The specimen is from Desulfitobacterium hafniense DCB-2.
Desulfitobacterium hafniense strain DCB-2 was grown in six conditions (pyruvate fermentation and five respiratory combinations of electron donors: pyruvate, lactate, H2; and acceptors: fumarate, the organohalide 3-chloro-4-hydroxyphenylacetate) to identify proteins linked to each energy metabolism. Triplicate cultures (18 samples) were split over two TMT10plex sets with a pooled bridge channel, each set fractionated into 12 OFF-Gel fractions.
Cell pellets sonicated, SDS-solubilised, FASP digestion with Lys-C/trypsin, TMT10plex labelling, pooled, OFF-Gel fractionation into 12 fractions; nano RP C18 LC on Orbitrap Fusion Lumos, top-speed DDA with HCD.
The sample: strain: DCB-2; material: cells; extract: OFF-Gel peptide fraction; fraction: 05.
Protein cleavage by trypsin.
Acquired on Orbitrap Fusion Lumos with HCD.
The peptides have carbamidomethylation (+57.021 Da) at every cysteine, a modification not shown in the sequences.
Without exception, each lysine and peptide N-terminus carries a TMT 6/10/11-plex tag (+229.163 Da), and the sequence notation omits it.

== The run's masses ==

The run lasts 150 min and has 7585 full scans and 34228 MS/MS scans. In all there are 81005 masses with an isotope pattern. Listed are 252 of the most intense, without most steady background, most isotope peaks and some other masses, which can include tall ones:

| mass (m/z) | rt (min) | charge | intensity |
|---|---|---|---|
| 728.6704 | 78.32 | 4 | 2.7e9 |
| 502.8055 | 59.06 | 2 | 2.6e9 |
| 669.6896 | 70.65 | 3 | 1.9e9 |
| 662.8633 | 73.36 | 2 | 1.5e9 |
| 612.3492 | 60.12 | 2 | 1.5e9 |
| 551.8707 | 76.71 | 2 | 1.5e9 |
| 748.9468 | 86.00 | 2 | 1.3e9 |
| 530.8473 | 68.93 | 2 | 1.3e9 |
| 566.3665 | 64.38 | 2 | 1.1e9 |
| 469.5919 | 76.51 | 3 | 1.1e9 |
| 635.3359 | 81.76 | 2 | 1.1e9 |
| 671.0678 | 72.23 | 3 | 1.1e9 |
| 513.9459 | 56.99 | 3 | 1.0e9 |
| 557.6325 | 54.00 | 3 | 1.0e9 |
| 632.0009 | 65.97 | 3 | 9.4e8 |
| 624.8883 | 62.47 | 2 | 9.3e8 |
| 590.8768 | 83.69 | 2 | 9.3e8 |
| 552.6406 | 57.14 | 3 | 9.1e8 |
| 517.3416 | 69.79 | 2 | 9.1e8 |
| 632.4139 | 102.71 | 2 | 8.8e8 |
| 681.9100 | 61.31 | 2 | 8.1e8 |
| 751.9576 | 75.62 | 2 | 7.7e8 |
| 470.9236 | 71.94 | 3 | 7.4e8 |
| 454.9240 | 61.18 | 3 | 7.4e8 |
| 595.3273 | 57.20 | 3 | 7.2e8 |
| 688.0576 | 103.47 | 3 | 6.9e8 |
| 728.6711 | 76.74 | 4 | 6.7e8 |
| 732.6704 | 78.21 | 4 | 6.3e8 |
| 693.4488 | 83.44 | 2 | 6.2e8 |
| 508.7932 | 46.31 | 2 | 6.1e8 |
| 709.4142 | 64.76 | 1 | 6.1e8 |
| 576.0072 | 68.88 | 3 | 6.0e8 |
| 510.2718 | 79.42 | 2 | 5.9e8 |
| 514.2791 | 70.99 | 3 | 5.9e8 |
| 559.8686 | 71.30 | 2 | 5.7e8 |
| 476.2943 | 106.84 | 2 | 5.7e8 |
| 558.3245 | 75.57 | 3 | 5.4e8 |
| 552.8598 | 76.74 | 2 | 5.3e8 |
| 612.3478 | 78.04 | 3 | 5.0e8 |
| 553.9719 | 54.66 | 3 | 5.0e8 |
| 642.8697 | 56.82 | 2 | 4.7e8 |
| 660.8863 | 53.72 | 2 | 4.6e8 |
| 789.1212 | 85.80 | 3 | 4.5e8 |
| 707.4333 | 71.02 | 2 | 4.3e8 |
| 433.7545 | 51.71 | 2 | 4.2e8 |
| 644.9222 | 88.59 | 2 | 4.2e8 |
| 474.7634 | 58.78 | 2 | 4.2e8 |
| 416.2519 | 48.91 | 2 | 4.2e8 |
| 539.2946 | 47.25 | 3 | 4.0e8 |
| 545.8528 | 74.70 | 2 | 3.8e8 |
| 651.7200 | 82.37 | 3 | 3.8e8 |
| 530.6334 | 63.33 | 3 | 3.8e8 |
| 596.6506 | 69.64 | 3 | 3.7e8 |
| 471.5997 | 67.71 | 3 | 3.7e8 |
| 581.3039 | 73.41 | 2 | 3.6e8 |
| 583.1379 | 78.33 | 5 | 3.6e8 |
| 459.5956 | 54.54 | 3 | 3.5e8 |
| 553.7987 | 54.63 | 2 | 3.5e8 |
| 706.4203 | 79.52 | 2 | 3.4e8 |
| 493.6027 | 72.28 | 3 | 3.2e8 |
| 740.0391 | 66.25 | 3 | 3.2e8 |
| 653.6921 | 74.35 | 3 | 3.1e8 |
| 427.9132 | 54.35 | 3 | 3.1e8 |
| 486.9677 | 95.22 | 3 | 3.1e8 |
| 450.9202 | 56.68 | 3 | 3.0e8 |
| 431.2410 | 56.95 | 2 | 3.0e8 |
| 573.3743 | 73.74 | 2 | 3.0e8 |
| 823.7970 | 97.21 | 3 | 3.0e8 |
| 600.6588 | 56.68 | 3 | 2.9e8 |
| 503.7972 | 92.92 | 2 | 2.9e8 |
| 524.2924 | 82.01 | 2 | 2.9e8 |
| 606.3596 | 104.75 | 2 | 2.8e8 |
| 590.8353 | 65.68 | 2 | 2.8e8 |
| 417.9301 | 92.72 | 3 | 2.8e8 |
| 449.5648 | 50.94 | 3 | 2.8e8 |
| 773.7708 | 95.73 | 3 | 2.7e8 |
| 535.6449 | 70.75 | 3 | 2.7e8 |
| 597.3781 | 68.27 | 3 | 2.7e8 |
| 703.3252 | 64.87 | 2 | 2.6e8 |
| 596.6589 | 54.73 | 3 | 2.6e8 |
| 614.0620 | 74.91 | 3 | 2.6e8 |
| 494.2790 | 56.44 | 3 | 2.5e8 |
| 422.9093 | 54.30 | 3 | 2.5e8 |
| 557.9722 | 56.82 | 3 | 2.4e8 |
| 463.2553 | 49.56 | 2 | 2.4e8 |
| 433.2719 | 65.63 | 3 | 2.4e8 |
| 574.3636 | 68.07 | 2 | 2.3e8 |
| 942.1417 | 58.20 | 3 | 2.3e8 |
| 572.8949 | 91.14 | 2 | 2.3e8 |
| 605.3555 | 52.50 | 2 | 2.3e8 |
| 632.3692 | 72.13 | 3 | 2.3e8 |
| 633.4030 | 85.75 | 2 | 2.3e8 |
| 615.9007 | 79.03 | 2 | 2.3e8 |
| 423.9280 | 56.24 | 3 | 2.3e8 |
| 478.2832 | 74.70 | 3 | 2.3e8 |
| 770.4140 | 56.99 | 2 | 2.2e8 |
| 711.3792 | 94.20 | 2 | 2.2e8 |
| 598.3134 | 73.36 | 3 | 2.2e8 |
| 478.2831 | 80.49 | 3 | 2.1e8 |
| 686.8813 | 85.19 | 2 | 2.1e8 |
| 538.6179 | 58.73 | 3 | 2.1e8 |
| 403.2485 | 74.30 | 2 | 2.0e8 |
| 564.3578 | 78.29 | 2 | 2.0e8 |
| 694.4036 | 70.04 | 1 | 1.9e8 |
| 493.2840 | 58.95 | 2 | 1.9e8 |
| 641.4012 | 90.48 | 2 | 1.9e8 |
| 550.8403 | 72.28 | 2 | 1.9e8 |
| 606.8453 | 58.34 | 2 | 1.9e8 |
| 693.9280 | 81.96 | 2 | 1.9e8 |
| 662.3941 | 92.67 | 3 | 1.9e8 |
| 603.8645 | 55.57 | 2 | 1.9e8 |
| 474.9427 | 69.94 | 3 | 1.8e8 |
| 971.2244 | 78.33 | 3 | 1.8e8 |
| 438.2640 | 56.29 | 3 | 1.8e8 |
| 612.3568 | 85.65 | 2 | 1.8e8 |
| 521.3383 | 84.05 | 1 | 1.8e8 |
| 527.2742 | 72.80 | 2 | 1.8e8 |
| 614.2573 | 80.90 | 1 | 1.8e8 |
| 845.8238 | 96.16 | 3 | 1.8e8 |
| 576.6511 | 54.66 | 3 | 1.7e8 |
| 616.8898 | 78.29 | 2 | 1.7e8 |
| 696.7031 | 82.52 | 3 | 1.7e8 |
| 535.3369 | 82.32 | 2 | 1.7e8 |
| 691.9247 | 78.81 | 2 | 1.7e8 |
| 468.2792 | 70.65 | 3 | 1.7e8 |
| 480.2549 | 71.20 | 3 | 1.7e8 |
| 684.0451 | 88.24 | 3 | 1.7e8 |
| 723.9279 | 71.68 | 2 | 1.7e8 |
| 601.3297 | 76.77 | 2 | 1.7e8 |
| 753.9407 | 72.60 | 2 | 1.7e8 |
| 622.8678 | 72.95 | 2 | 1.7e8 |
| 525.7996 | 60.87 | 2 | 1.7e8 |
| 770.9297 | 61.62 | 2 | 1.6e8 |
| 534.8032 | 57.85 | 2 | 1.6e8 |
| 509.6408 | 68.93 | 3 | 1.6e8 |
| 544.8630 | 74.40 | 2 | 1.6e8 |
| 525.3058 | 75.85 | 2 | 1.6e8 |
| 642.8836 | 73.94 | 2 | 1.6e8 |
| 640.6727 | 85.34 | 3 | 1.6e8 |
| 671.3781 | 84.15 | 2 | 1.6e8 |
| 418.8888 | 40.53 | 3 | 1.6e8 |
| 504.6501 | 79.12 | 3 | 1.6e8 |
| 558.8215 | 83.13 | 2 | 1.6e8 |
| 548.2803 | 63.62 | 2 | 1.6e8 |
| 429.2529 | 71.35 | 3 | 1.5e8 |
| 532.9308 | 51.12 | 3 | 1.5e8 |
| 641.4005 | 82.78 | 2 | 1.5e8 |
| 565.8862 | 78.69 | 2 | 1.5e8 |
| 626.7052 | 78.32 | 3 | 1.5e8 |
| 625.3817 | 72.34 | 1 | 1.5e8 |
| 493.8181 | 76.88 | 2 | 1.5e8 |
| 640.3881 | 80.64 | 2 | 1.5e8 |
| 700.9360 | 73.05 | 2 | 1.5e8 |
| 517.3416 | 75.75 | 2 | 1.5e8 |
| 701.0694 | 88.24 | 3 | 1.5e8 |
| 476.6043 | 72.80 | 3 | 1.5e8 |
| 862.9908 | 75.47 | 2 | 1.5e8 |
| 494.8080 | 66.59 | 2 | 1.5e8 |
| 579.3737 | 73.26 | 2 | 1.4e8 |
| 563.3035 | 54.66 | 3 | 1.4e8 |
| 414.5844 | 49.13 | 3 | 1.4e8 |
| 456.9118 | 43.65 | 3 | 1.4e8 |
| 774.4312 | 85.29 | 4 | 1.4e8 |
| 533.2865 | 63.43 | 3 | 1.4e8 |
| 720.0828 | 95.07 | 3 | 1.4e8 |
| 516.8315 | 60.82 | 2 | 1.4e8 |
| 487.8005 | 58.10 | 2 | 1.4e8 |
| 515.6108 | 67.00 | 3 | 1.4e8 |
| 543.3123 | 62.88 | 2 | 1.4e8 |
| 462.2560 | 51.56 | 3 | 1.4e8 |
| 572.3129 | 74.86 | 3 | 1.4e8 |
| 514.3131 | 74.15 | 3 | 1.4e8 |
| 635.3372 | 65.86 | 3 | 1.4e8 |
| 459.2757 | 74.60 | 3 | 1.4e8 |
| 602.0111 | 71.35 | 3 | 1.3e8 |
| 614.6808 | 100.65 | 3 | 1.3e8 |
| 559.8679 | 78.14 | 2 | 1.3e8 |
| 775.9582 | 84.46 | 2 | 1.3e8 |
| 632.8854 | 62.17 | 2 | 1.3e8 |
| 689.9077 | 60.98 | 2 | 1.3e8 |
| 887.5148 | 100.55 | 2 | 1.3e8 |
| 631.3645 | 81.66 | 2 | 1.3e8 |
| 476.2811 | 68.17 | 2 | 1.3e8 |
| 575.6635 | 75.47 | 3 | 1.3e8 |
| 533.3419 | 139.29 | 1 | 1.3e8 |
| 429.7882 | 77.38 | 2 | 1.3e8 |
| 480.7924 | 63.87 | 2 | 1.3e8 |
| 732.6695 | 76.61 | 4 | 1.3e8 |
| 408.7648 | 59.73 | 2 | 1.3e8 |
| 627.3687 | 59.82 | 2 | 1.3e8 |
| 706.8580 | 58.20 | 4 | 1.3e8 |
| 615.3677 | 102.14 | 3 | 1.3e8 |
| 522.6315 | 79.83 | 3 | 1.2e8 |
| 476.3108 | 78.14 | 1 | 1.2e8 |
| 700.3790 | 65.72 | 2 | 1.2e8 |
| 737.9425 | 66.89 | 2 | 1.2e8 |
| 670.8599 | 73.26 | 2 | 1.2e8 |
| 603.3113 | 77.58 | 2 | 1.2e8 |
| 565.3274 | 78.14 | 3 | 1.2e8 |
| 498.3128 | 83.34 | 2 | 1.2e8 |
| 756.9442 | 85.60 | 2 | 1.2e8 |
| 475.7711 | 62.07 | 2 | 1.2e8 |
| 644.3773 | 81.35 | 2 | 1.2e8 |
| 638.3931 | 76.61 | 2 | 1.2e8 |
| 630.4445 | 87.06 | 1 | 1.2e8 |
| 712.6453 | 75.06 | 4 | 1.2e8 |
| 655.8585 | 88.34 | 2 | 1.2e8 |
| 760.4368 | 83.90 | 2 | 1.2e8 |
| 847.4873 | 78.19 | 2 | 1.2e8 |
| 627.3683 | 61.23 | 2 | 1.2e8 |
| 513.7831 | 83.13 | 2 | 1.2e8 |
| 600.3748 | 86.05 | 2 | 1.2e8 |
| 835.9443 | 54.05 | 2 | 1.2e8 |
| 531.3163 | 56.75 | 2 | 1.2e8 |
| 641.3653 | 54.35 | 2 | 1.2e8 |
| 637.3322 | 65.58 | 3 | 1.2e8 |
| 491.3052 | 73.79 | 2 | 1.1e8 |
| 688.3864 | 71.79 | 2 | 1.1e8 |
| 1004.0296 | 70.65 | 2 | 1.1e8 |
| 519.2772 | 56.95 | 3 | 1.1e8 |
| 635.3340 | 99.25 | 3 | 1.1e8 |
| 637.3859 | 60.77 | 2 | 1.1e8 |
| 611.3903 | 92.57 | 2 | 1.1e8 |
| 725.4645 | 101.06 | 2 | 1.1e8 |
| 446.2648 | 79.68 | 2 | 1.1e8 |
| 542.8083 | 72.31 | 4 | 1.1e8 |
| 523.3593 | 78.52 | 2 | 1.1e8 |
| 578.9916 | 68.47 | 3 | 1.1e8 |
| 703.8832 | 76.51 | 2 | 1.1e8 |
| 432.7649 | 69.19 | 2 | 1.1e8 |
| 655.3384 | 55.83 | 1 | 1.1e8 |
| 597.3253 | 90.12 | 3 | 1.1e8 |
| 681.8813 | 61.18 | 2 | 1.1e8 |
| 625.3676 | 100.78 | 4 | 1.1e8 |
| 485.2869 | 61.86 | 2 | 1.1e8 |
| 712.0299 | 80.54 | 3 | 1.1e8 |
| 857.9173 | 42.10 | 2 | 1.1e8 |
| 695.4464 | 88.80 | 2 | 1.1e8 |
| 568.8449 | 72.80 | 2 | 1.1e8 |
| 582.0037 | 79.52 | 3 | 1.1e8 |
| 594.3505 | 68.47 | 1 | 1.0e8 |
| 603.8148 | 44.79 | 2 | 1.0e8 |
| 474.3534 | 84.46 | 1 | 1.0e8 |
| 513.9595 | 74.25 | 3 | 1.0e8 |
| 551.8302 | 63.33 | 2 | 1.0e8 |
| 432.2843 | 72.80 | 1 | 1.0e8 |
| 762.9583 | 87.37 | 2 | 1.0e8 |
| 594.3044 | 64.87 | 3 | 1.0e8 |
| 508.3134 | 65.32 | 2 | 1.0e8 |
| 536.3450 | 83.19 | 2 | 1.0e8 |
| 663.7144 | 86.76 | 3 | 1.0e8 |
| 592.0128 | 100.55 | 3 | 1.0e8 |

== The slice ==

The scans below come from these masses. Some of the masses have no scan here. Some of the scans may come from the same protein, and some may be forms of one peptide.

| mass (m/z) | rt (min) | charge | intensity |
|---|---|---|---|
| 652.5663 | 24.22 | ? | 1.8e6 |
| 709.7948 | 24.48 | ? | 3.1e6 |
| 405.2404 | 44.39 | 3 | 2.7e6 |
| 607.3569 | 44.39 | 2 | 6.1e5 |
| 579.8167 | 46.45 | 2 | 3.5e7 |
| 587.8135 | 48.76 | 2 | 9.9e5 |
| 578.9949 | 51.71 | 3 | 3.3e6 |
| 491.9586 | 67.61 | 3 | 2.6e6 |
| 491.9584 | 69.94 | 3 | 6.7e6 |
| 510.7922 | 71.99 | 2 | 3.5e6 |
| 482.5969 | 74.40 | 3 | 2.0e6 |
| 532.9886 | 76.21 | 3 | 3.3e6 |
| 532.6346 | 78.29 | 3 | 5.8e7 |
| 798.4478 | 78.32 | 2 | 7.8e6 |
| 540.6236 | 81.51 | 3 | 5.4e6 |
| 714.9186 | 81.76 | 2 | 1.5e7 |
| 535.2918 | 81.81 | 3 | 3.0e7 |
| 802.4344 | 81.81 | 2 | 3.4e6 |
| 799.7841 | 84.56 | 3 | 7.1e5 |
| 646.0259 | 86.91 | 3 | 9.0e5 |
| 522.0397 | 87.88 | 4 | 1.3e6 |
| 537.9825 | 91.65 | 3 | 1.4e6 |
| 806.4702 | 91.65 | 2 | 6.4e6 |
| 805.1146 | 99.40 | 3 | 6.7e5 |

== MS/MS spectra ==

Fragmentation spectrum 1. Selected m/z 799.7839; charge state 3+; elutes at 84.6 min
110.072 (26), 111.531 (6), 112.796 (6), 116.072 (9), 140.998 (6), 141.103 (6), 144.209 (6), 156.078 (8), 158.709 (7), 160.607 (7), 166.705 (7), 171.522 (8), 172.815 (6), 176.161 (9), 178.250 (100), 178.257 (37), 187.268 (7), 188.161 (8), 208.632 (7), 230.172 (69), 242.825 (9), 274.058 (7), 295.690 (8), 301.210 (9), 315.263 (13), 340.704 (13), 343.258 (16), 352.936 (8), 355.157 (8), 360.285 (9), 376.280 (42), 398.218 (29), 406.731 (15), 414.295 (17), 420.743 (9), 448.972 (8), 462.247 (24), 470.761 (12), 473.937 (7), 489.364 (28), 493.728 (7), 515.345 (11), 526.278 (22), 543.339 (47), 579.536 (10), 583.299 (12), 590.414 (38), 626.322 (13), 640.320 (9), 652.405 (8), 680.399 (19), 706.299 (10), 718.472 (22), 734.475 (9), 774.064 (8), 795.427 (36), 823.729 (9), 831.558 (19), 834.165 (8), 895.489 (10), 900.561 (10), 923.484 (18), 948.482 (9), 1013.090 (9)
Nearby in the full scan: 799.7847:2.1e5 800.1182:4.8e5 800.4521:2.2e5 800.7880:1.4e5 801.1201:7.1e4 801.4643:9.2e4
Annotation: 110.072 Imm-H, 230.172 whole tag, 315.263 a1, 340.704 b4^2, 343.258 b1, 376.280 y1, 398.218 b5^2, 414.295 b2, 462.247 b6^2, 489.364 y2, 515.345 a3, 526.278 b7^2, 543.339 b3, 583.299 b8^2, 590.414 y3, 640.320 b9^2, 652.405 a4, 680.399 b4, 718.472 y4, 795.427 b5, 831.558 y5, 895.489 a6, 923.484 b6
Match: IAEHDQQNNSSLLQTLK - 0.99

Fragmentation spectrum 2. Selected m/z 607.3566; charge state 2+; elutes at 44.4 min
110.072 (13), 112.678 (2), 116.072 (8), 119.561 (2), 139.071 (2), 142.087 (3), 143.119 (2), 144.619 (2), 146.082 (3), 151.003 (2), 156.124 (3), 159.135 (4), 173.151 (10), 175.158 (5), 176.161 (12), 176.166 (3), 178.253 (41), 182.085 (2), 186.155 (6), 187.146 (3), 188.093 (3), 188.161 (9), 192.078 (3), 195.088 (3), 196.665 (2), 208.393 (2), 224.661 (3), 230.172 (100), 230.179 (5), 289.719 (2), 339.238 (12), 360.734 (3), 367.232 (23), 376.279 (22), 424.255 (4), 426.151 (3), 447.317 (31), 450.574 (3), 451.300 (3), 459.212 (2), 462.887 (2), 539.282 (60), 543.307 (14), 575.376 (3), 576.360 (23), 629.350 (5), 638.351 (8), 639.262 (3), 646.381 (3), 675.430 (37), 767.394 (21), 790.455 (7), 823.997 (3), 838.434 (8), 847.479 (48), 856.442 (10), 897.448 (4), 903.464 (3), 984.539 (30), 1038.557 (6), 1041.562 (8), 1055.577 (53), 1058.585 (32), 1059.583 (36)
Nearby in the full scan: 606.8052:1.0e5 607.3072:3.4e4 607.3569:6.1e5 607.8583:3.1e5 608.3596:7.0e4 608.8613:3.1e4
Annotation: 110.072 Imm-H, 230.172 whole tag, 339.238 a1, 367.232 b1, 376.279 y1, 424.255 b2, 447.317 y2, 539.282 b3, 576.360 y3, 638.351 b4, 675.430 y4, 767.394 b5, 790.455 y5, 838.434 b6, 847.479 y6
Match: HGDVEAK - 0.99

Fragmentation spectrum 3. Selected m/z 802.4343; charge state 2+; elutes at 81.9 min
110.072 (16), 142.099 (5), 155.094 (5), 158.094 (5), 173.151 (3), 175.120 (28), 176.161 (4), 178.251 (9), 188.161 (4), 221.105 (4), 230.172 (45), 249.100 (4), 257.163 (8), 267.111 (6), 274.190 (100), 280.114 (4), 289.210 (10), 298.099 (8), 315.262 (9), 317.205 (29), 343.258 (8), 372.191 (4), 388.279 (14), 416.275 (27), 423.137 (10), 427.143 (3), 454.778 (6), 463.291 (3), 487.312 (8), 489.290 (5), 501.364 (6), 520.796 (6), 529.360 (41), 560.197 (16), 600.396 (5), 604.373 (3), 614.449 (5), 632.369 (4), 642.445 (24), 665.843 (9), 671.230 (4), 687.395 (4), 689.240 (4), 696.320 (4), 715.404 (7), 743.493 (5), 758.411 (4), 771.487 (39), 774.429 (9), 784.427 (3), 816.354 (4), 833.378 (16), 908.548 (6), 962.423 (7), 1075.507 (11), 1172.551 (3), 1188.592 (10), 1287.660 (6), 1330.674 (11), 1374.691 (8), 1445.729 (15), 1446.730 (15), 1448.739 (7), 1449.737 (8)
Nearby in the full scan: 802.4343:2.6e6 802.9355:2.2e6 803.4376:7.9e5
Annotation: 110.072 Imm-H, 158.094 y1-NH3, 175.120 y1, 230.172 whole tag, 249.100 int. EH-H2O, 257.163 y2-NH3, 267.111 int. EH, 274.190 y2, 289.210 a1, 298.099 int. HC, 317.205 b1, 372.191 y3-NH3, 388.279 a2, 416.275 b2, 423.137 int. CFD, 427.143 int. EHC, 454.778 b6^2, 501.364 a3, 529.360 b3, 560.197 int. HCFD, 614.449 a4, 642.445 b4, 665.843 b9^2, 696.320 y5, 743.493 a5, 771.487 b5, 816.354 y6-NH3, 833.378 y6, 908.548 b6, 962.423 y7, 1075.507 y8, 1188.592 y9, 1287.660 y10, 1330.674 b9
Match: SVLIEHCFDVR - 0.99

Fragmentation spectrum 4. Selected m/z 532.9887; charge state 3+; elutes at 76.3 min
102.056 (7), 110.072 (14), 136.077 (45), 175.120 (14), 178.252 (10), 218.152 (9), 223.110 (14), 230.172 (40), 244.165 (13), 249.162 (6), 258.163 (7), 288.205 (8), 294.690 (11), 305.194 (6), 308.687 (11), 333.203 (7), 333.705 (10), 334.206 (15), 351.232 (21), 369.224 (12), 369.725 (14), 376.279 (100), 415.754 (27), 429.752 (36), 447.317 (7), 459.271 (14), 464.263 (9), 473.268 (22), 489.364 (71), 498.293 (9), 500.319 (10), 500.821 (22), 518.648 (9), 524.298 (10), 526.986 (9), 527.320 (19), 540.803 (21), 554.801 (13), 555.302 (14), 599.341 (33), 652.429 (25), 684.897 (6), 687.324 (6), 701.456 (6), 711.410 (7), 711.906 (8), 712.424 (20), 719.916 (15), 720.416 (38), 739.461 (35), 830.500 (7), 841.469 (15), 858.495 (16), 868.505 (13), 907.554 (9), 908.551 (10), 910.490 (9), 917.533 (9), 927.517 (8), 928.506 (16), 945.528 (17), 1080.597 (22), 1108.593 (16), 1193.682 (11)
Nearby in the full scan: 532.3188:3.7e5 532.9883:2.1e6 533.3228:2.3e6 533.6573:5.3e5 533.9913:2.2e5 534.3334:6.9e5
Annotation: 102.056 Imm-E, 136.077 Imm-Y, 230.172 whole tag, 258.163 b2^2, 308.687 b3^2, 376.279 y1, 429.752 b5^2, 464.263 b6-H2O^2, 473.268 b6^2, 489.364 y2, 498.293 b2-NH3, 526.986 p-H2O^3, 554.801 b7^2, 555.302 b7^2 13C, 599.341 b3-NH3, 652.429 y3, 712.424 b4-NH3, 739.461 y4, 830.500 a5, 841.469 b5-NH3, 858.495 b5, 868.505 y5, 917.533 a6, 927.517 b6-H2O, 928.506 b6-NH3, 945.528 b6, 1080.597 a7, 1108.593 b7, 1193.682 y8-H2O
Match: RETLESYIK - 0.99

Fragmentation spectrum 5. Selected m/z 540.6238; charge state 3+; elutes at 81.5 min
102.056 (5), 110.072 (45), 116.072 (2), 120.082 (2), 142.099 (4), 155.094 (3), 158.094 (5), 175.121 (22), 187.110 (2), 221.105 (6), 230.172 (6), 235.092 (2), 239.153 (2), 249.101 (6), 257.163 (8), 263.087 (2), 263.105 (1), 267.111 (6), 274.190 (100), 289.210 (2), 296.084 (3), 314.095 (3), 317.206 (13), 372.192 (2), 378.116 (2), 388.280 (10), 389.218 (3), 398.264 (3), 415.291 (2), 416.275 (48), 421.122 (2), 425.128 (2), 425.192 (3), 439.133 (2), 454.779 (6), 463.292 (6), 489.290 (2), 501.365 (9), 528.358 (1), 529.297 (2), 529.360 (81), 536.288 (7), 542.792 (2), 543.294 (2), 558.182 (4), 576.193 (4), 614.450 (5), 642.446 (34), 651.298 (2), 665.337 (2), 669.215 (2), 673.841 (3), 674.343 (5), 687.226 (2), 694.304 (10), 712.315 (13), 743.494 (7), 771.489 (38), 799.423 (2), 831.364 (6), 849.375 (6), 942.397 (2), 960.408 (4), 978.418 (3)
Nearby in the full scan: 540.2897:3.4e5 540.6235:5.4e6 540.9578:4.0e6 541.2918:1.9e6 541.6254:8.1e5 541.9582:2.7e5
Annotation: 102.056 Imm-E, 110.072 Imm-H, 120.082 Imm-F, 158.094 y1-NH3, 175.121 y1, 230.172 whole tag, 257.163 y2-NH3, 263.105 int. FD, 274.190 y2, 289.210 a1, 314.095 int. H[+15.9949]C, 317.206 b1, 372.192 y3-NH3, 388.280 a2, 389.218 y3, 398.264 b2-H2O, 416.275 b2, 425.192 y6^2, 501.365 a3, 529.360 b3, 536.288 y4, 542.792 b7^2, 543.294 b7^2 13C, 576.193 int. H[+15.9949]CFD, 614.450 a4, 642.446 b4, 673.841 b9^2, 674.343 b9^2 13C, 743.494 a5, 771.489 b5, 831.364 y6-H2O, 849.375 y6, 960.408 y7-H2O, 978.418 y7
Match: SVLIEH[+15.9949]CFDVR - 0.45 / anything else - 0.55

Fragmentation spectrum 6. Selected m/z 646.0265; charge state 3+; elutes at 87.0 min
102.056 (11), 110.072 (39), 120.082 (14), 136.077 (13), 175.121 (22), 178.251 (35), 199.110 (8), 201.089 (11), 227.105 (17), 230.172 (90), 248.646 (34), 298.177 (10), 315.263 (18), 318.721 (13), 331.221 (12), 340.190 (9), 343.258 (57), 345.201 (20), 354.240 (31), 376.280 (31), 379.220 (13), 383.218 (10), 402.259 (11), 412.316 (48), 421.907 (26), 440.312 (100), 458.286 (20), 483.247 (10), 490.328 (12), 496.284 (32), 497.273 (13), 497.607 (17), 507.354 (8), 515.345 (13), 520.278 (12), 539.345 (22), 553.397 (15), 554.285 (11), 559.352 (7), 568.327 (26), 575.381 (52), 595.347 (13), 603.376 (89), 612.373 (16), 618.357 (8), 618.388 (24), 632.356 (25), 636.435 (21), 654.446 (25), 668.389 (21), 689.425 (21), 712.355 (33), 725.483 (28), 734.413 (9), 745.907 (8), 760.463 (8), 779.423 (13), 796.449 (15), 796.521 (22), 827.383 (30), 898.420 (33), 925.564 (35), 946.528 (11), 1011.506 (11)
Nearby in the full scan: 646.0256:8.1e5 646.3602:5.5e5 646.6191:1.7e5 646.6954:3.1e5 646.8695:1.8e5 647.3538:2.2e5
Annotation: 102.056 Imm-E, 110.072 Imm-H, 175.121 y1, 230.172 whole tag, 315.263 a1, 343.258 b1, 412.316 a2, 440.312 b2, 483.247 y4, 553.397 b3, 554.285 y5, 636.435 b4-H2O, 654.446 b4, 712.355 y7, 725.483 b5, 796.521 b6, 827.383 y8, 898.420 y9, 925.564 b7, 1011.506 y10
Match: IPLTAAELADGTAGHNR - 0.99

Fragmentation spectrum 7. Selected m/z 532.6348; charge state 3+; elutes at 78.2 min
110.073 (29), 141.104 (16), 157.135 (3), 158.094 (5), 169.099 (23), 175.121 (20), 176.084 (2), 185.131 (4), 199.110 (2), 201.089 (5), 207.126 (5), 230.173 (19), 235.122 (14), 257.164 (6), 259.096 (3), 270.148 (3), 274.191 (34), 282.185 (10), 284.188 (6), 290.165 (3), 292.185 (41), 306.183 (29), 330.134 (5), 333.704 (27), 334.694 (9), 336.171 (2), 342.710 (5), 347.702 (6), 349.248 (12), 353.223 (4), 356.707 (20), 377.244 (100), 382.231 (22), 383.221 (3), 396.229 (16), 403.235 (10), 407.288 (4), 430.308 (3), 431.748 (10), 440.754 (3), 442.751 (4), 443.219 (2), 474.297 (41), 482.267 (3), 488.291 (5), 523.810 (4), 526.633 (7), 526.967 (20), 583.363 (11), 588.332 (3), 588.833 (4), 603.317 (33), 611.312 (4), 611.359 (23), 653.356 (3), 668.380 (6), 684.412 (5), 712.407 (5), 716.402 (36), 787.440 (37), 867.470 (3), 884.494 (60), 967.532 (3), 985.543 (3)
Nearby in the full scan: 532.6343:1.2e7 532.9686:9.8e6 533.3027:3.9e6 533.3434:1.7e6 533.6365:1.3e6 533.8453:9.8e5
Annotation: 110.073 Imm-H, 141.104 int. PA-CO, 157.135 int. AL-CO, 158.094 y1-NH3, 169.099 int. PA, 175.121 y1, 185.131 int. AL, 199.110 int. TP, 201.089 int. AE, 207.126 int. PH-CO, 230.173 whole tag, 235.122 int. PH, 257.164 y2-NH3, 259.096 int. EE, 270.148 int. TPA, 274.191 y2, 282.185 int. PAL, 306.183 b3^2, 330.134 int. AEE, 336.171 int. PHT, 347.702 b4-H2O^2, 349.248 a1, 353.223 int. PALA, 356.707 b4^2, 377.244 b1, 396.229 b5-H2O^2, 403.235 y3, 431.748 b6-H2O^2, 440.754 b6^2, 442.751 y8^2, 443.219 int. LAEE, 474.297 b2, 482.267 int. PALAE, 488.291 b7-H2O^2, 523.810 b8-H2O^2, 526.633 p-H2O^3, 583.363 a3, 588.332 b9-H2O^2, 588.833 b9-H2O^2 13C, 603.317 y5, 611.312 int. PALAEE, 611.359 b3, 684.412 a4, 712.407 b4, 716.402 y6, 787.440 y7, 867.470 y8-NH3, 884.494 y8, 967.532 y9-H2O, 985.543 y9
Match: FPHTPALAEEVR - 0.99

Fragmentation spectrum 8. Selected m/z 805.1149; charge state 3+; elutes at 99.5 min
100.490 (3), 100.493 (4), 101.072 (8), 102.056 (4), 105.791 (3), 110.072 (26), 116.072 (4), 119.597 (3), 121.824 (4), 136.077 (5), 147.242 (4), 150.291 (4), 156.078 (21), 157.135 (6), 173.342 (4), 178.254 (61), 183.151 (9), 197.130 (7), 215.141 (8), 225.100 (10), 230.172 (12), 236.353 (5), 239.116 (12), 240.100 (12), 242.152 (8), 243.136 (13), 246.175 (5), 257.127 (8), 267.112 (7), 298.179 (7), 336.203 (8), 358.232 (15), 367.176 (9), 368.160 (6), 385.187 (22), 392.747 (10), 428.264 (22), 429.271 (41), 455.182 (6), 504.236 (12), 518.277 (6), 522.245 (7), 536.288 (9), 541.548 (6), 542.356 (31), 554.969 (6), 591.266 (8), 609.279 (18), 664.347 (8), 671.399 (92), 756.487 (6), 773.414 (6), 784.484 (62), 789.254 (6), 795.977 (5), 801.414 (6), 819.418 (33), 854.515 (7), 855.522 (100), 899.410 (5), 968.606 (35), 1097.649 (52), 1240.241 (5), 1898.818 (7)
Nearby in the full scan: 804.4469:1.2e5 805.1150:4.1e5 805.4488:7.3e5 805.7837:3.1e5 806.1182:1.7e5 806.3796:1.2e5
Annotation: 101.072 Imm-Q, 102.056 Imm-E, 110.072 Imm-H, 156.078 y1, 215.141 int. IE-CO, 225.100 int. SH, 230.172 whole tag, 239.116 int. HT, 242.152 int. IQ, 243.136 int. IE, 257.127 int. QQ, 267.112 y2-NH3, 298.179 int. PLS, 358.232 b1, 367.176 y3-H2O, 368.160 y3-NH3, 385.187 y3, 429.271 b2, 504.236 y4-H2O, 522.245 y4, 536.288 int. PLSHT, 542.356 b3, 591.266 y5-H2O, 609.279 y5, 664.347 int. PLSHTQ, 671.399 b4, 756.487 a5, 784.484 b5, 801.414 y7-H2O, 819.418 y7, 855.522 b6, 968.606 b7, 1097.649 b8
Match: QAIELALEIQQQPLSHTQH - 0.99

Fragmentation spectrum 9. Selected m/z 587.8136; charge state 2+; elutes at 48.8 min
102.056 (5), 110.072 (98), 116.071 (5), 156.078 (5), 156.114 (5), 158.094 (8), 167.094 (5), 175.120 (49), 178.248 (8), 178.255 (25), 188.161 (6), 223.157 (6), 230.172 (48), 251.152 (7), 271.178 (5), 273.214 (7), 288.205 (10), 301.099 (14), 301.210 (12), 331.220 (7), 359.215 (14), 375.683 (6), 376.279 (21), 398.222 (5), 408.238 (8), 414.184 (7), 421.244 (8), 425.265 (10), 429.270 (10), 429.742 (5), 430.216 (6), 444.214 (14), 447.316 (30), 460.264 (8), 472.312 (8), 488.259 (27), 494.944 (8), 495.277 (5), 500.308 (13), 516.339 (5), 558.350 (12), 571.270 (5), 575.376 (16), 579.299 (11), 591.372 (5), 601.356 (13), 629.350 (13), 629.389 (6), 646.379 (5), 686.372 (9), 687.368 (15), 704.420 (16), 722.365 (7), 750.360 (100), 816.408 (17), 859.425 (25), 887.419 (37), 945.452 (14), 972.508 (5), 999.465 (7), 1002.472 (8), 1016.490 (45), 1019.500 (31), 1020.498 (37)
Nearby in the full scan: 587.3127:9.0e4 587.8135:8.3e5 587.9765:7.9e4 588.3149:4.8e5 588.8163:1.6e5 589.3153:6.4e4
Annotation: 102.056 Imm-E, 110.072 Imm-H, 158.094 y1-NH3, 175.120 y1, 223.157 int. HI-CO, 230.172 whole tag, 251.152 int. HI, 271.178 y2-NH3, 288.205 y2, 301.099 int. M[+31.9898]H, 331.220 a1, 359.215 b1, 408.238 y3-NH3, 414.184 int. M[+31.9898]HI, 425.265 y3, 444.214 b5^2, 460.264 a2, 488.259 b2, 571.270 y4-NH3, 579.299 p-NH3^2, 687.368 y5, 722.365 a4, 750.360 b4, 816.408 y6, 859.425 a5, 887.419 b5
Match: EEVM[+31.9898]HIR - 0.90

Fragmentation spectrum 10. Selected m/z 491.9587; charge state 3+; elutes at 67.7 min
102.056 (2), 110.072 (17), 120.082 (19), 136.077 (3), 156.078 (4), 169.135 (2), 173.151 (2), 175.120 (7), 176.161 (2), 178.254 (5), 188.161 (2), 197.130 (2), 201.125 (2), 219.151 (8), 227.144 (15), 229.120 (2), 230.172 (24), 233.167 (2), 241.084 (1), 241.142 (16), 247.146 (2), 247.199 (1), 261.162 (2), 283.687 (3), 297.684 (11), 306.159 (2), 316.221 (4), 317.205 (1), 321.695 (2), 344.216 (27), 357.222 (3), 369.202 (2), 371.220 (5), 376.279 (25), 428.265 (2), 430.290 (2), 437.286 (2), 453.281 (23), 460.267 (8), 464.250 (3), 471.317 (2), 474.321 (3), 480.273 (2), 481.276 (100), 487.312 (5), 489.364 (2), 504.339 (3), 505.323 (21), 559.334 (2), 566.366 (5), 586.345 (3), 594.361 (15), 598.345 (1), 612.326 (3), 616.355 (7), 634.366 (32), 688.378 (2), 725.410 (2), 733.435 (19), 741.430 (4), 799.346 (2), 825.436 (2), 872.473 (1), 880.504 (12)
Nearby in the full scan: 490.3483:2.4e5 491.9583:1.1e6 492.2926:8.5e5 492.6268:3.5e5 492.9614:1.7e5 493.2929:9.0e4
Annotation: 102.056 Imm-E, 110.072 Imm-H, 120.082 Imm-F, 201.125 int. VQ[+0.9840]-CO, 219.151 int. FV-CO, 229.120 int. VQ[+0.9840], 230.172 whole tag, 233.167 int. IF-CO, 241.142 b2^2, 247.146 int. FV, 261.162 int. IF, 297.684 b3^2, 316.221 a1, 344.216 b1, 371.220 b4^2, 376.279 y1, 453.281 a2, 464.250 b2-NH3, 481.276 b2, 487.312 y2-H2O, 505.323 y2, 566.366 a3, 594.361 b3, 616.355 y3-H2O, 634.366 y3, 733.435 y4, 741.430 b4, 880.504 y5
Match: NHIFVQ[+0.9840]EK - 0.99

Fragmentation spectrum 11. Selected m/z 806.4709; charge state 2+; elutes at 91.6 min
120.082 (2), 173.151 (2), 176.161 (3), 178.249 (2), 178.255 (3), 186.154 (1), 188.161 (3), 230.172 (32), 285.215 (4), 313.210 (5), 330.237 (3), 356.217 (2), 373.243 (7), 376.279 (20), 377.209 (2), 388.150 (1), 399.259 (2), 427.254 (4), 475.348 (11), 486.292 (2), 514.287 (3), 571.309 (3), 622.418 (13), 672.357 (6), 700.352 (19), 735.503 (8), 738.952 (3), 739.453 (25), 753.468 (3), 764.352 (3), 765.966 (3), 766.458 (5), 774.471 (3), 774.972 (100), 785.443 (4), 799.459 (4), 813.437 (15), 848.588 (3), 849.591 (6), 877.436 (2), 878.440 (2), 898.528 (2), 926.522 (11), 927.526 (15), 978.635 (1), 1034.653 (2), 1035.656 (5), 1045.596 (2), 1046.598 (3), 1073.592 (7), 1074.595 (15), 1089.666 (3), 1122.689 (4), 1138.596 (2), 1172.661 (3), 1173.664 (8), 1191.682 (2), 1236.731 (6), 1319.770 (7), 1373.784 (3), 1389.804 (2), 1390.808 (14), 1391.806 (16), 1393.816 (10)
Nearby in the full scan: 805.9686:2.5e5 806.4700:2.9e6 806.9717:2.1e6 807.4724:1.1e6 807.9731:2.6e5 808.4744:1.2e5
Annotation: 120.082 Imm-F, 230.172 whole tag, 376.279 y1, 377.209 b1, 427.254 b2-CH4SO, 475.348 y2, 514.287 b3-CH4SO, 571.309 b4-CH4SO, 622.418 y3, 700.352 b5-CH4SO, 735.503 y4, 764.352 b5, 774.471 p-CH4SO^2, 813.437 b6-CH4SO, 848.588 y5, 877.436 b6, 926.522 b7-CH4SO, 1034.653 y7, 1073.592 b8-CH4SO, 1172.661 b9-CH4SO
Match: M[+15.9949]NSGEILFVK - 0.90

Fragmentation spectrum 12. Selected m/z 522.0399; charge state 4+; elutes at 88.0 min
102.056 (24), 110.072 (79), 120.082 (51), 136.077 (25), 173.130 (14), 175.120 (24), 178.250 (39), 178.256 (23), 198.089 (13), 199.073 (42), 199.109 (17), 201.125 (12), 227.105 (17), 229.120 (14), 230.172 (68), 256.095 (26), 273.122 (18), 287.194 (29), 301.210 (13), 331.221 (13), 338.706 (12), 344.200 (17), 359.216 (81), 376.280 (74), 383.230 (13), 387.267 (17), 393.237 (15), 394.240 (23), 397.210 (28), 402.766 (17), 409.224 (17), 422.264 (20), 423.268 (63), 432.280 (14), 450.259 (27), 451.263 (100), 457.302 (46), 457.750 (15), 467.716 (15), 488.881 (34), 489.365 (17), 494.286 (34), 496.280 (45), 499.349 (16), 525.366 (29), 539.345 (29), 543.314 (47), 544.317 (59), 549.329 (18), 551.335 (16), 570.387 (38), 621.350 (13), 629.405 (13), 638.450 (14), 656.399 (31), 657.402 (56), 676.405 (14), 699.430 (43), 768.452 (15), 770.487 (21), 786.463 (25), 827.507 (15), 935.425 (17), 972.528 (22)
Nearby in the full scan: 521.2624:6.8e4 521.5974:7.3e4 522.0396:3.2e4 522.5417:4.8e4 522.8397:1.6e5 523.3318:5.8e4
Annotation: 102.056 Imm-E, 110.072 Imm-H, 120.082 Imm-F, 136.077 Imm-Y, 230.172 whole tag, 331.221 a1, 338.706 y3^2, 359.216 b1, 376.280 y1, 397.210 b5^2, 496.280 b2, 539.345 y2, 676.405 y3
Match: EHPEAVAAFLDHYK - 0.90

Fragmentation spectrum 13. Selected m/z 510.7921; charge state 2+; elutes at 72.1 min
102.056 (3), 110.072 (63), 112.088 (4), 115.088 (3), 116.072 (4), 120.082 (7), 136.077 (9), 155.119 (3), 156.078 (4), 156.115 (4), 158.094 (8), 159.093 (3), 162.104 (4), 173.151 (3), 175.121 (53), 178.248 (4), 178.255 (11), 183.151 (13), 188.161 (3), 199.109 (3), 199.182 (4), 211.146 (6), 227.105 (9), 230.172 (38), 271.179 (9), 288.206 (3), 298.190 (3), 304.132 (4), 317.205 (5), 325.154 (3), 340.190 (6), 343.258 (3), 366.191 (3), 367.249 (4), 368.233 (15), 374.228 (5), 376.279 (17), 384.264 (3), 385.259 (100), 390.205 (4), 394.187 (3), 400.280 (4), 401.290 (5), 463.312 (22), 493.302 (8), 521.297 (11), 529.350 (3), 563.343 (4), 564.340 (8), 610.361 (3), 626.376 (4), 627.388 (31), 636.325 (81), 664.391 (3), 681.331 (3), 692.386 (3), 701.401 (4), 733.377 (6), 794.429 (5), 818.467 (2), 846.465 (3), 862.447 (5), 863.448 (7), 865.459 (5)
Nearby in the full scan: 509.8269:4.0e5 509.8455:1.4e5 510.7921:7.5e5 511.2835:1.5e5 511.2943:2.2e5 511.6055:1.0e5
Annotation: 112.088 Imm-R-NH3, 120.082 Imm-F, 158.094 y1-NH3, 175.121 y1, 183.151 int. PI-CO, 211.146 int. PI, 230.172 whole tag, 271.179 y2-NH3, 288.206 y2, 317.205 b1, 367.249 y3-H2O, 368.233 y3-NH3, 374.228 b2, 385.259 y3, 493.302 a3, 521.297 b3, 636.325 b4, 733.377 b5, 818.467 a6, 846.465 b6
Match: SGFDPIR - 0.99

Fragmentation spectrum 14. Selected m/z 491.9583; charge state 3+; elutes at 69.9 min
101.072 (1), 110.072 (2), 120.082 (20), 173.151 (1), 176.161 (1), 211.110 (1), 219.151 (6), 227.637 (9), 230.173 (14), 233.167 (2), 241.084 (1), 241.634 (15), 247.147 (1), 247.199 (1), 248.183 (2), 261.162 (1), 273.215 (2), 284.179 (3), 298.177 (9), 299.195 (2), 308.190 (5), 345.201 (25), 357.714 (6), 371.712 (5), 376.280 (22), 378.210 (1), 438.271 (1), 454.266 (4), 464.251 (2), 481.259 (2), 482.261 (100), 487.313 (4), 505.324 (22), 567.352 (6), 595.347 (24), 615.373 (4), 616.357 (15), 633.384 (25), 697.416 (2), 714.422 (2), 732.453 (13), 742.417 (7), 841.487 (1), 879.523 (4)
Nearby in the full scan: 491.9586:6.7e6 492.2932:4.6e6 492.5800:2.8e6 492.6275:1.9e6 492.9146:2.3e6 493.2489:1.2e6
Annotation: 101.072 Imm-Q, 110.072 Imm-H, 120.082 Imm-F, 219.151 int. FV-CO, 230.173 whole tag, 233.167 int. IF-CO, 241.634 b2^2, 247.147 int. FV, 261.162 int. IF, 298.177 b3^2, 308.190 y3-H2O^2, 345.201 b1, 371.712 b4^2, 376.280 y1, 454.266 a2, 464.251 b2-H2O, 482.261 b2, 487.313 y2-H2O, 505.324 y2, 567.352 a3, 595.347 b3, 615.373 y3-H2O, 616.357 y3-NH3, 633.384 y3, 714.422 a4, 732.453 y4, 742.417 b4, 841.487 b5, 879.523 y5
Match: N[+0.9840]HIFVQEK - 0.99

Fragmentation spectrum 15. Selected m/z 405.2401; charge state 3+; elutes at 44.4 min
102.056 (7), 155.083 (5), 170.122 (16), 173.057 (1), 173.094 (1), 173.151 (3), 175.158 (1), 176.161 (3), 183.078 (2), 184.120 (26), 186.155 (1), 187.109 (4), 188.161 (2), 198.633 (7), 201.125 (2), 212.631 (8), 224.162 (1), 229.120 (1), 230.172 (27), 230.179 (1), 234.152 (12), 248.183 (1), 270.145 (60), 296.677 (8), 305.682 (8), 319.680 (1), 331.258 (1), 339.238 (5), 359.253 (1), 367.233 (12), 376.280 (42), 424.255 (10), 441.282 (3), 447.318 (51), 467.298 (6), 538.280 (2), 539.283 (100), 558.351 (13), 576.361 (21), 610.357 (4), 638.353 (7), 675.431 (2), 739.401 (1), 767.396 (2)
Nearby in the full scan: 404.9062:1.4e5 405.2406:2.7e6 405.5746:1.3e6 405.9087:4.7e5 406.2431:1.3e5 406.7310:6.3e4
Same neutral mass as scan 2, in a different charge state and at about the same time. Shared peaks include scan 2's b2, b3, b4, b5, y1, y2, y3 and y4.
Annotation: 102.056 Imm-E, 173.057 int. GD, 184.120 b1^2, 201.125 int. VE-CO, 212.631 b2^2, 224.162 y2^2, 229.120 int. VE, 230.172 whole tag, 270.145 b3^2, 319.680 b4^2, 339.238 a1, 359.253 y1-NH3, 367.233 b1, 376.280 y1, 424.255 b2, 447.318 y2, 539.283 b3, 558.351 y3-H2O, 576.361 y3, 610.357 a4, 638.353 b4, 675.431 y4, 739.401 a5, 767.396 b5
Match: HGDVEAK - 0.99

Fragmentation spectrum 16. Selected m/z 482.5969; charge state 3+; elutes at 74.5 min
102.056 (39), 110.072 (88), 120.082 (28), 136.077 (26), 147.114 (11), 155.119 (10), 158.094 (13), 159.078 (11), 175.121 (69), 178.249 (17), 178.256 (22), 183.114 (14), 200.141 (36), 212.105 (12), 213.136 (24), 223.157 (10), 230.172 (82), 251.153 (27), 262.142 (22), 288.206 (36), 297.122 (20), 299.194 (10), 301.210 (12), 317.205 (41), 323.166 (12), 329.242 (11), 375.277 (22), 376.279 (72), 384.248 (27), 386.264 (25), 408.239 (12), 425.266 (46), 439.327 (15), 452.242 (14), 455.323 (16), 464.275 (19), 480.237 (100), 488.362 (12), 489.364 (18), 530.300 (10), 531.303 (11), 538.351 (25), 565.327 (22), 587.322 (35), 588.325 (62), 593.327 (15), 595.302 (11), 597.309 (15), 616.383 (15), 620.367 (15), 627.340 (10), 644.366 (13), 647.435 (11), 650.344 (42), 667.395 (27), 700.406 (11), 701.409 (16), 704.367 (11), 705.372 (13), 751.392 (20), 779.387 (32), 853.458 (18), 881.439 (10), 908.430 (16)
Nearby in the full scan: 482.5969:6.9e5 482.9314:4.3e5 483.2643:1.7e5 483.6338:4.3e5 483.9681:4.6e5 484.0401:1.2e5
Annotation: 102.056 Imm-E, 110.072 Imm-H, 158.094 y1-NH3, 175.121 y1, 213.136 y3^2, 223.157 int. LH-CO, 230.172 whole tag, 251.153 int. LH, 288.206 y2, 317.205 b1, 408.239 y3-NH3, 425.266 y3, 452.242 a2, 480.237 b2, 538.351 y4, 565.327 a3, 593.327 b3, 650.344 b4, 667.395 y5, 751.392 a5, 779.387 b5, 853.458 y7, 908.430 b6
Match: SM[+31.9898]LGEELHLR - 0.90

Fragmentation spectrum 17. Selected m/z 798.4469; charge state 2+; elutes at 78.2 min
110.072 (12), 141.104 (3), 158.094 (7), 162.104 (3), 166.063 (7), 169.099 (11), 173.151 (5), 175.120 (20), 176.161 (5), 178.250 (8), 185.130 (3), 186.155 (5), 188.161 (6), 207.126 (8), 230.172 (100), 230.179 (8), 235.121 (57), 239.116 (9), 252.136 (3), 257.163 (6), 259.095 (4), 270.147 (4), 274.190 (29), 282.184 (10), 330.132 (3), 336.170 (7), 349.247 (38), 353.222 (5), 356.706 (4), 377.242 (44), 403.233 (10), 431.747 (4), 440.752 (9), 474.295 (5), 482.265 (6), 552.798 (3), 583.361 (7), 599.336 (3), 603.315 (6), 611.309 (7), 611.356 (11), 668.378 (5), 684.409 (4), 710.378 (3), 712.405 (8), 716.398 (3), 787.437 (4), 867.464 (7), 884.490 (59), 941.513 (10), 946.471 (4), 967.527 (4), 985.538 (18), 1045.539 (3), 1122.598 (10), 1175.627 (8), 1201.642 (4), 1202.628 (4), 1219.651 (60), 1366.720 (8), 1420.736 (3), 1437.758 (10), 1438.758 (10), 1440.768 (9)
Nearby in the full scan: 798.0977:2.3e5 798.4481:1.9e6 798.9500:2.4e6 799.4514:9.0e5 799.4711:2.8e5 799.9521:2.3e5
The same neutral mass as scan 7, in a different charge state and at about the same time. Recurring here: scan 7's y1, y2, y3, y5, y6, y7, y8 and y9.
Annotation: 110.072 Imm-H, 141.104 int. PA-CO, 158.094 y1-NH3, 169.099 int. PA, 175.120 y1, 185.130 int. AL, 207.126 int. PH-CO, 230.172 whole tag, 235.121 int. PH, 239.116 int. HT, 252.136 int. TPA-H2O, 257.163 y2-NH3, 259.095 int. EE, 270.147 int. TPA, 274.190 y2, 282.184 int. PAL, 330.132 int. AEE, 336.170 int. PHT, 349.247 a1, 353.222 int. PALA, 377.242 b1, 403.233 y3, 431.747 b6-H2O^2, 440.752 b6^2, 474.295 b2, 482.265 int. PALAE, 552.798 y10-H2O^2, 583.361 a3, 603.315 y5, 611.309 int. PALAEE, 611.356 b3, 684.409 a4, 712.405 b4, 716.398 y6, 787.437 y7, 867.464 y8-NH3, 884.490 y8, 967.527 y9-H2O, 985.538 y9, 1122.598 y10, 1201.642 y11-H2O, 1202.628 y11-NH3, 1219.651 y11
Match: FPHTPALAEEVR - 0.99

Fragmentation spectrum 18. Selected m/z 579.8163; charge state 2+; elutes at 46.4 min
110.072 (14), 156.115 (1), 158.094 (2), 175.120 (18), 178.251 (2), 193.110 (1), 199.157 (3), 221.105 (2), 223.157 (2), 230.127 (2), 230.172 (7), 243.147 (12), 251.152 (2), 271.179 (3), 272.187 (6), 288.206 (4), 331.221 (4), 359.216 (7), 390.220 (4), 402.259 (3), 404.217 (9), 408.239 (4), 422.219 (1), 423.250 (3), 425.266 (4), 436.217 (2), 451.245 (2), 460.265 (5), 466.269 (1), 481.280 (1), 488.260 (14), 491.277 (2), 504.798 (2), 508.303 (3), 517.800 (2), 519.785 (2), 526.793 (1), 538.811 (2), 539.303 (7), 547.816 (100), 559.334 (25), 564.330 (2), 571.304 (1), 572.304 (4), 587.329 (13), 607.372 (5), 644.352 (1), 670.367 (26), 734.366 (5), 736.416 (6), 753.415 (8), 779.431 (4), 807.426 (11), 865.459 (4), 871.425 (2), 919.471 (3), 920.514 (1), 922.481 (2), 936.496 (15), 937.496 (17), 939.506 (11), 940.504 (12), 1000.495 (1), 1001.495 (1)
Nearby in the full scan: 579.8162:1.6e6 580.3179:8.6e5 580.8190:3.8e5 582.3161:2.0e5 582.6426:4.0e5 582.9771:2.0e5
Relative to scan 9, this peptide measures about 15.99 Da lighter. Shared peaks include that scan's b1, b2, y1, y2 and y3. Shifted by that mass, divided by the ion's charge: scan 9's b4 to 734.366, b5 to 871.425, b5^2 to 436.217.
Annotation: 110.072 Imm-H, 158.094 y1-NH3, 175.120 y1, 230.172 whole tag, 271.179 y2-NH3, 288.206 y2, 331.221 a1, 359.216 b1, 408.239 y3-NH3, 425.266 y3, 436.217 b5^2, 460.265 a2, 488.260 b2, 508.303 y4-CH4SO, 547.816 p-CH4SO^2, 559.334 a3, 571.304 p-NH3^2, 572.304 y4, 587.329 b3, 607.372 y5-CH4SO, 670.367 b4-CH4SO, 734.366 b4, 736.416 y6-CH4SO, 807.426 b5-CH4SO, 871.425 b5, 920.514 b6-CH4SO
Match: EEVM[+15.9949]HIR - 0.99

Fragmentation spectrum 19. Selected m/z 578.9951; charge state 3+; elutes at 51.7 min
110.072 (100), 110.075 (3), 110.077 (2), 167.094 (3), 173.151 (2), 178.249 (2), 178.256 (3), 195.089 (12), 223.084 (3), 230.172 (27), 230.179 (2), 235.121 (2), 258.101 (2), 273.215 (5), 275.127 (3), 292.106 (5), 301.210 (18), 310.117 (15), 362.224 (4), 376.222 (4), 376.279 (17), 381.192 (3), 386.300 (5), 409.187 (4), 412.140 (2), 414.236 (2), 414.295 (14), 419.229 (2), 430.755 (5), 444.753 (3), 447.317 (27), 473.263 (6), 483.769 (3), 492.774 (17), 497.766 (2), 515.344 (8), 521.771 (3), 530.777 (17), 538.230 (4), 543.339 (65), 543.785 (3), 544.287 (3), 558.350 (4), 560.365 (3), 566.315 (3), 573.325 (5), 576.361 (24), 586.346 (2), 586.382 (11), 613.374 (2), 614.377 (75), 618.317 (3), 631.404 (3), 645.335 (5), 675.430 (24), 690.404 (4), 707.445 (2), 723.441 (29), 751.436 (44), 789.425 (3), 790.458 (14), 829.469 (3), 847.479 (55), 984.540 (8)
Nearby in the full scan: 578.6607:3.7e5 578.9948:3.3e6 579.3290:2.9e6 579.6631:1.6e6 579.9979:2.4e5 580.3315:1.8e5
Compared with scan 2, this peptide measures about 521.26 Da heavier. Recurring here: that scan's y1, y2, y3, y4, y5 and y6.
Annotation: 110.072 Imm-H, 167.094 int. HG-CO, 195.089 int. HG, 230.172 whole tag, 273.215 a1, 275.127 int. HH, 301.210 b1, 310.117 int. HGD, 376.222 b5^2, 376.279 y1, 386.300 a2, 409.187 int. HGDV, 414.295 b2, 444.753 b6^2, 447.317 y2, 473.263 b7^2, 483.769 y7-H2O^2, 492.774 y7^2, 515.344 a3, 521.771 b8-H2O^2, 530.777 b8^2, 543.339 b3, 558.350 y3-H2O, 573.325 p-NH3^3, 576.361 y3, 586.382 a4, 614.377 b4, 675.430 y4, 723.441 a5, 751.436 b5, 790.458 y5, 829.469 y6-H2O, 847.479 y6, 984.540 y7
Match: AIEAHHGDVEAK - 0.99

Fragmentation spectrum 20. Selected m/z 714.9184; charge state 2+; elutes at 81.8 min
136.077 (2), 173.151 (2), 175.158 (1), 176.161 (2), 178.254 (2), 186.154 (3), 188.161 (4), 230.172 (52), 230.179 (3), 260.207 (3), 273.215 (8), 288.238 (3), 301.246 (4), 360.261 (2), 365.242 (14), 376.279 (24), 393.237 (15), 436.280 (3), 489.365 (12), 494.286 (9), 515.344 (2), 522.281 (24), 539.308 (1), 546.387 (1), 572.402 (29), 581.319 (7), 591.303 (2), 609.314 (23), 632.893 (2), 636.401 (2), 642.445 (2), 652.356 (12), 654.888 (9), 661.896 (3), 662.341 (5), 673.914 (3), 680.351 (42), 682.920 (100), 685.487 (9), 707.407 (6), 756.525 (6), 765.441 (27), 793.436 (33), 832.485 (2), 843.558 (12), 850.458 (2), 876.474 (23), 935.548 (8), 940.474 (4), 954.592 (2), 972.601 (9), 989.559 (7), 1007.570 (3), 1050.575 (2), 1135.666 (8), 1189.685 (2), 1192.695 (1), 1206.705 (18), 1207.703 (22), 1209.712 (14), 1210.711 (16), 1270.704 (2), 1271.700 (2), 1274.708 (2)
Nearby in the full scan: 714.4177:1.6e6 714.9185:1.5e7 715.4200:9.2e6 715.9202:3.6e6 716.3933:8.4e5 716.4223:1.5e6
Annotation: 136.077 Imm-Y, 230.172 whole tag, 365.242 a1, 376.279 y1, 393.237 b1, 489.365 y2, 494.286 a2, 522.281 b2, 572.402 y3-CH4SO, 581.319 a3, 591.303 b3-H2O, 609.314 b3, 636.401 y3, 652.356 a4, 662.341 b4-H2O, 680.351 b4, 682.920 p-CH4SO^2, 685.487 y4-CH4SO, 756.525 y5-CH4SO, 765.441 a5, 793.436 b5, 843.558 y6-CH4SO, 876.474 b6-CH4SO, 940.474 b6, 972.601 y7-CH4SO, 989.559 b7-CH4SO
Match: YESAIM[+15.9949]IK - 0.99

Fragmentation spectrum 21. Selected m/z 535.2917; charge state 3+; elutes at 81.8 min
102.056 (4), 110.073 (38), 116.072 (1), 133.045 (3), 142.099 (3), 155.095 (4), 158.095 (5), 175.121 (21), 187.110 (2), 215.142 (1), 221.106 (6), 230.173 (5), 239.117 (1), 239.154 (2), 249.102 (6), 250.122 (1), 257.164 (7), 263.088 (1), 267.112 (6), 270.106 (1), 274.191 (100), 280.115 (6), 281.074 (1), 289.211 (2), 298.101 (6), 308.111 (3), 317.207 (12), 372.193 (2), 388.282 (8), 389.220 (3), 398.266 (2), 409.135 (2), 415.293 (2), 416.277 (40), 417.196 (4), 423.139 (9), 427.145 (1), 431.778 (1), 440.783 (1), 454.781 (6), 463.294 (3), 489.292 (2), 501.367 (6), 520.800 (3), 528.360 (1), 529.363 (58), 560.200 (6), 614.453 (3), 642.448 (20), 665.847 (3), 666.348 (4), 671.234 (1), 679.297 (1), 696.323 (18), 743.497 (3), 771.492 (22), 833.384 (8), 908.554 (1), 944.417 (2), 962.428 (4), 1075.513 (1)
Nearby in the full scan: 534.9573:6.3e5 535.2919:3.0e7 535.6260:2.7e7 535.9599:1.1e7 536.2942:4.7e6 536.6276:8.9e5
Same neutral mass as scan 3, at another charge and at about the same time. Shared peaks include that scan's b6^2, b9^2, y1, y2, y5, y6, y7 and y8.
Annotation: 102.056 Imm-E, 110.073 Imm-H, 133.045 Imm-C(cam), 158.095 y1-NH3, 175.121 y1, 230.173 whole tag, 239.117 int. EH-CO, 249.102 int. EH-H2O, 257.164 y2-NH3, 267.112 int. EH, 270.106 int. HC-CO, 274.191 y2, 280.115 int. CF-CO, 289.211 a1, 298.101 int. HC, 308.111 int. CF, 317.207 b1, 372.193 y3-NH3, 388.282 a2, 389.220 y3, 398.266 b2-H2O, 409.135 int. EHC-H2O, 416.277 b2, 417.196 y6^2, 423.139 int. CFD, 427.145 int. EHC, 454.781 b6^2, 501.367 a3, 529.363 b3, 560.200 int. HCFD, 614.453 a4, 642.448 b4, 665.847 b9^2, 666.348 b9^2 13C, 679.297 y5-NH3, 696.323 y5, 743.497 a5, 771.492 b5, 833.384 y6, 908.554 b6, 944.417 y7-H2O, 962.428 y7, 1075.513 y8
Match: SVLIEHCFDVR - 0.99

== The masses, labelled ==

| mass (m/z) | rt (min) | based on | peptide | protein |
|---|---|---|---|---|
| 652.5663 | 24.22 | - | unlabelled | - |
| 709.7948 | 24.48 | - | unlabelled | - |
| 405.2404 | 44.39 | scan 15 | HGDVEAK | rny |
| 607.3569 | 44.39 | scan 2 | HGDVEAK | rny |
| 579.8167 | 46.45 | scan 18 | EEVM[+15.9949]HIR | rny |
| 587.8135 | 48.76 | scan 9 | EEVM[+31.9898]HIR | rny |
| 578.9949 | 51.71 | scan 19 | AIEAHHGDVEAK | rny |
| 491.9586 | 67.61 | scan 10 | NHIFVQ[+0.9840]EK | CRISPR-associated protein, CT1132 family (B8FSG4) |
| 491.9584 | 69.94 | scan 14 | N[+0.9840]HIFVQEK | CRISPR-associated protein, CT1132 family (B8FSG4) |
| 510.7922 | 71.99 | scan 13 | SGFDPIR | rny |
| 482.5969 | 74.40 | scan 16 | SM[+31.9898]LGEELHLR | 4Fe-4S ferredoxin-type domain-containing protein (B8FYL0) |
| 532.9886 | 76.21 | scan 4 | RETLESYIK | rny |
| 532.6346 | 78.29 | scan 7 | FPHTPALAEEVR | 4Fe-4S ferredoxin-type domain-containing protein (B8FYL0) |
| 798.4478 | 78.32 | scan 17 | FPHTPALAEEVR | 4Fe-4S ferredoxin-type domain-containing protein (B8FYL0) |
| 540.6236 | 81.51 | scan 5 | SVLIEH[+15.9949]CFDVR (only a guess) | CRISPR-associated protein, CT1132 family (B8FSG4), if the peptide is right |
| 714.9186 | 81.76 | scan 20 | YESAIM[+15.9949]IK | rny |
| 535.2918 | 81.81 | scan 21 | SVLIEHCFDVR | CRISPR-associated protein, CT1132 family (B8FSG4) |
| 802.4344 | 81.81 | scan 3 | SVLIEHCFDVR | CRISPR-associated protein, CT1132 family (B8FSG4) |
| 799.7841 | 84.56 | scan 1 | IAEHDQQNNSSLLQTLK | Transcriptional regulator, CdaR (B8G0W7) |
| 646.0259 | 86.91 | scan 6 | IPLTAAELADGTAGHNR | Transcriptional regulator, CdaR (B8G0W7) |
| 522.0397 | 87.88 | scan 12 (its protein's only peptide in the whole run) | EHPEAVAAFLDHYK | Uncharacterized protein (B8FVC9) (rests on one peptide) |
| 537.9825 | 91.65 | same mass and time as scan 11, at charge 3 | M[+15.9949]NSGEILFVK | CRISPR-associated protein, CT1132 family (B8FSG4) |
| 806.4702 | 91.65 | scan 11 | M[+15.9949]NSGEILFVK | CRISPR-associated protein, CT1132 family (B8FSG4) |
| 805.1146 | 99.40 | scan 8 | QAIELALEIQQQPLSHTQH | Carboxymuconolactone decarboxylase (B8FPI6) |

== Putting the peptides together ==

- Scans 1 and 6: 2 peptides of Transcriptional regulator, CdaR (Dhaf_0319, B8G0W7). These scans cover residues 303-319 and 436-452 of its 518 residues.
- Scans 2, 4, 9, 13, 15, 18, 19 and 20: 6 peptides of Ribonuclease Y (rny, Q24W62). These scans cover residues 75-81, 173-180, 260-266, 406-417 and 439-447 of its 524 residues.
- Scans 3, 10, 11, 14 and 21: 3 peptides of CRISPR-associated protein, CT1132 family (Dhaf_3938, B8FSG4). These scans cover residues 1-10, 66-73 and 106-116 of its 316 residues. Scan 5 may belong here too.
- Scans 7, 16 and 17: 2 peptides of 4Fe-4S ferredoxin-type domain-containing protein (Dhaf_2910, B8FYL0). These scans cover residues 43-54 and 110-119 of its 400 residues.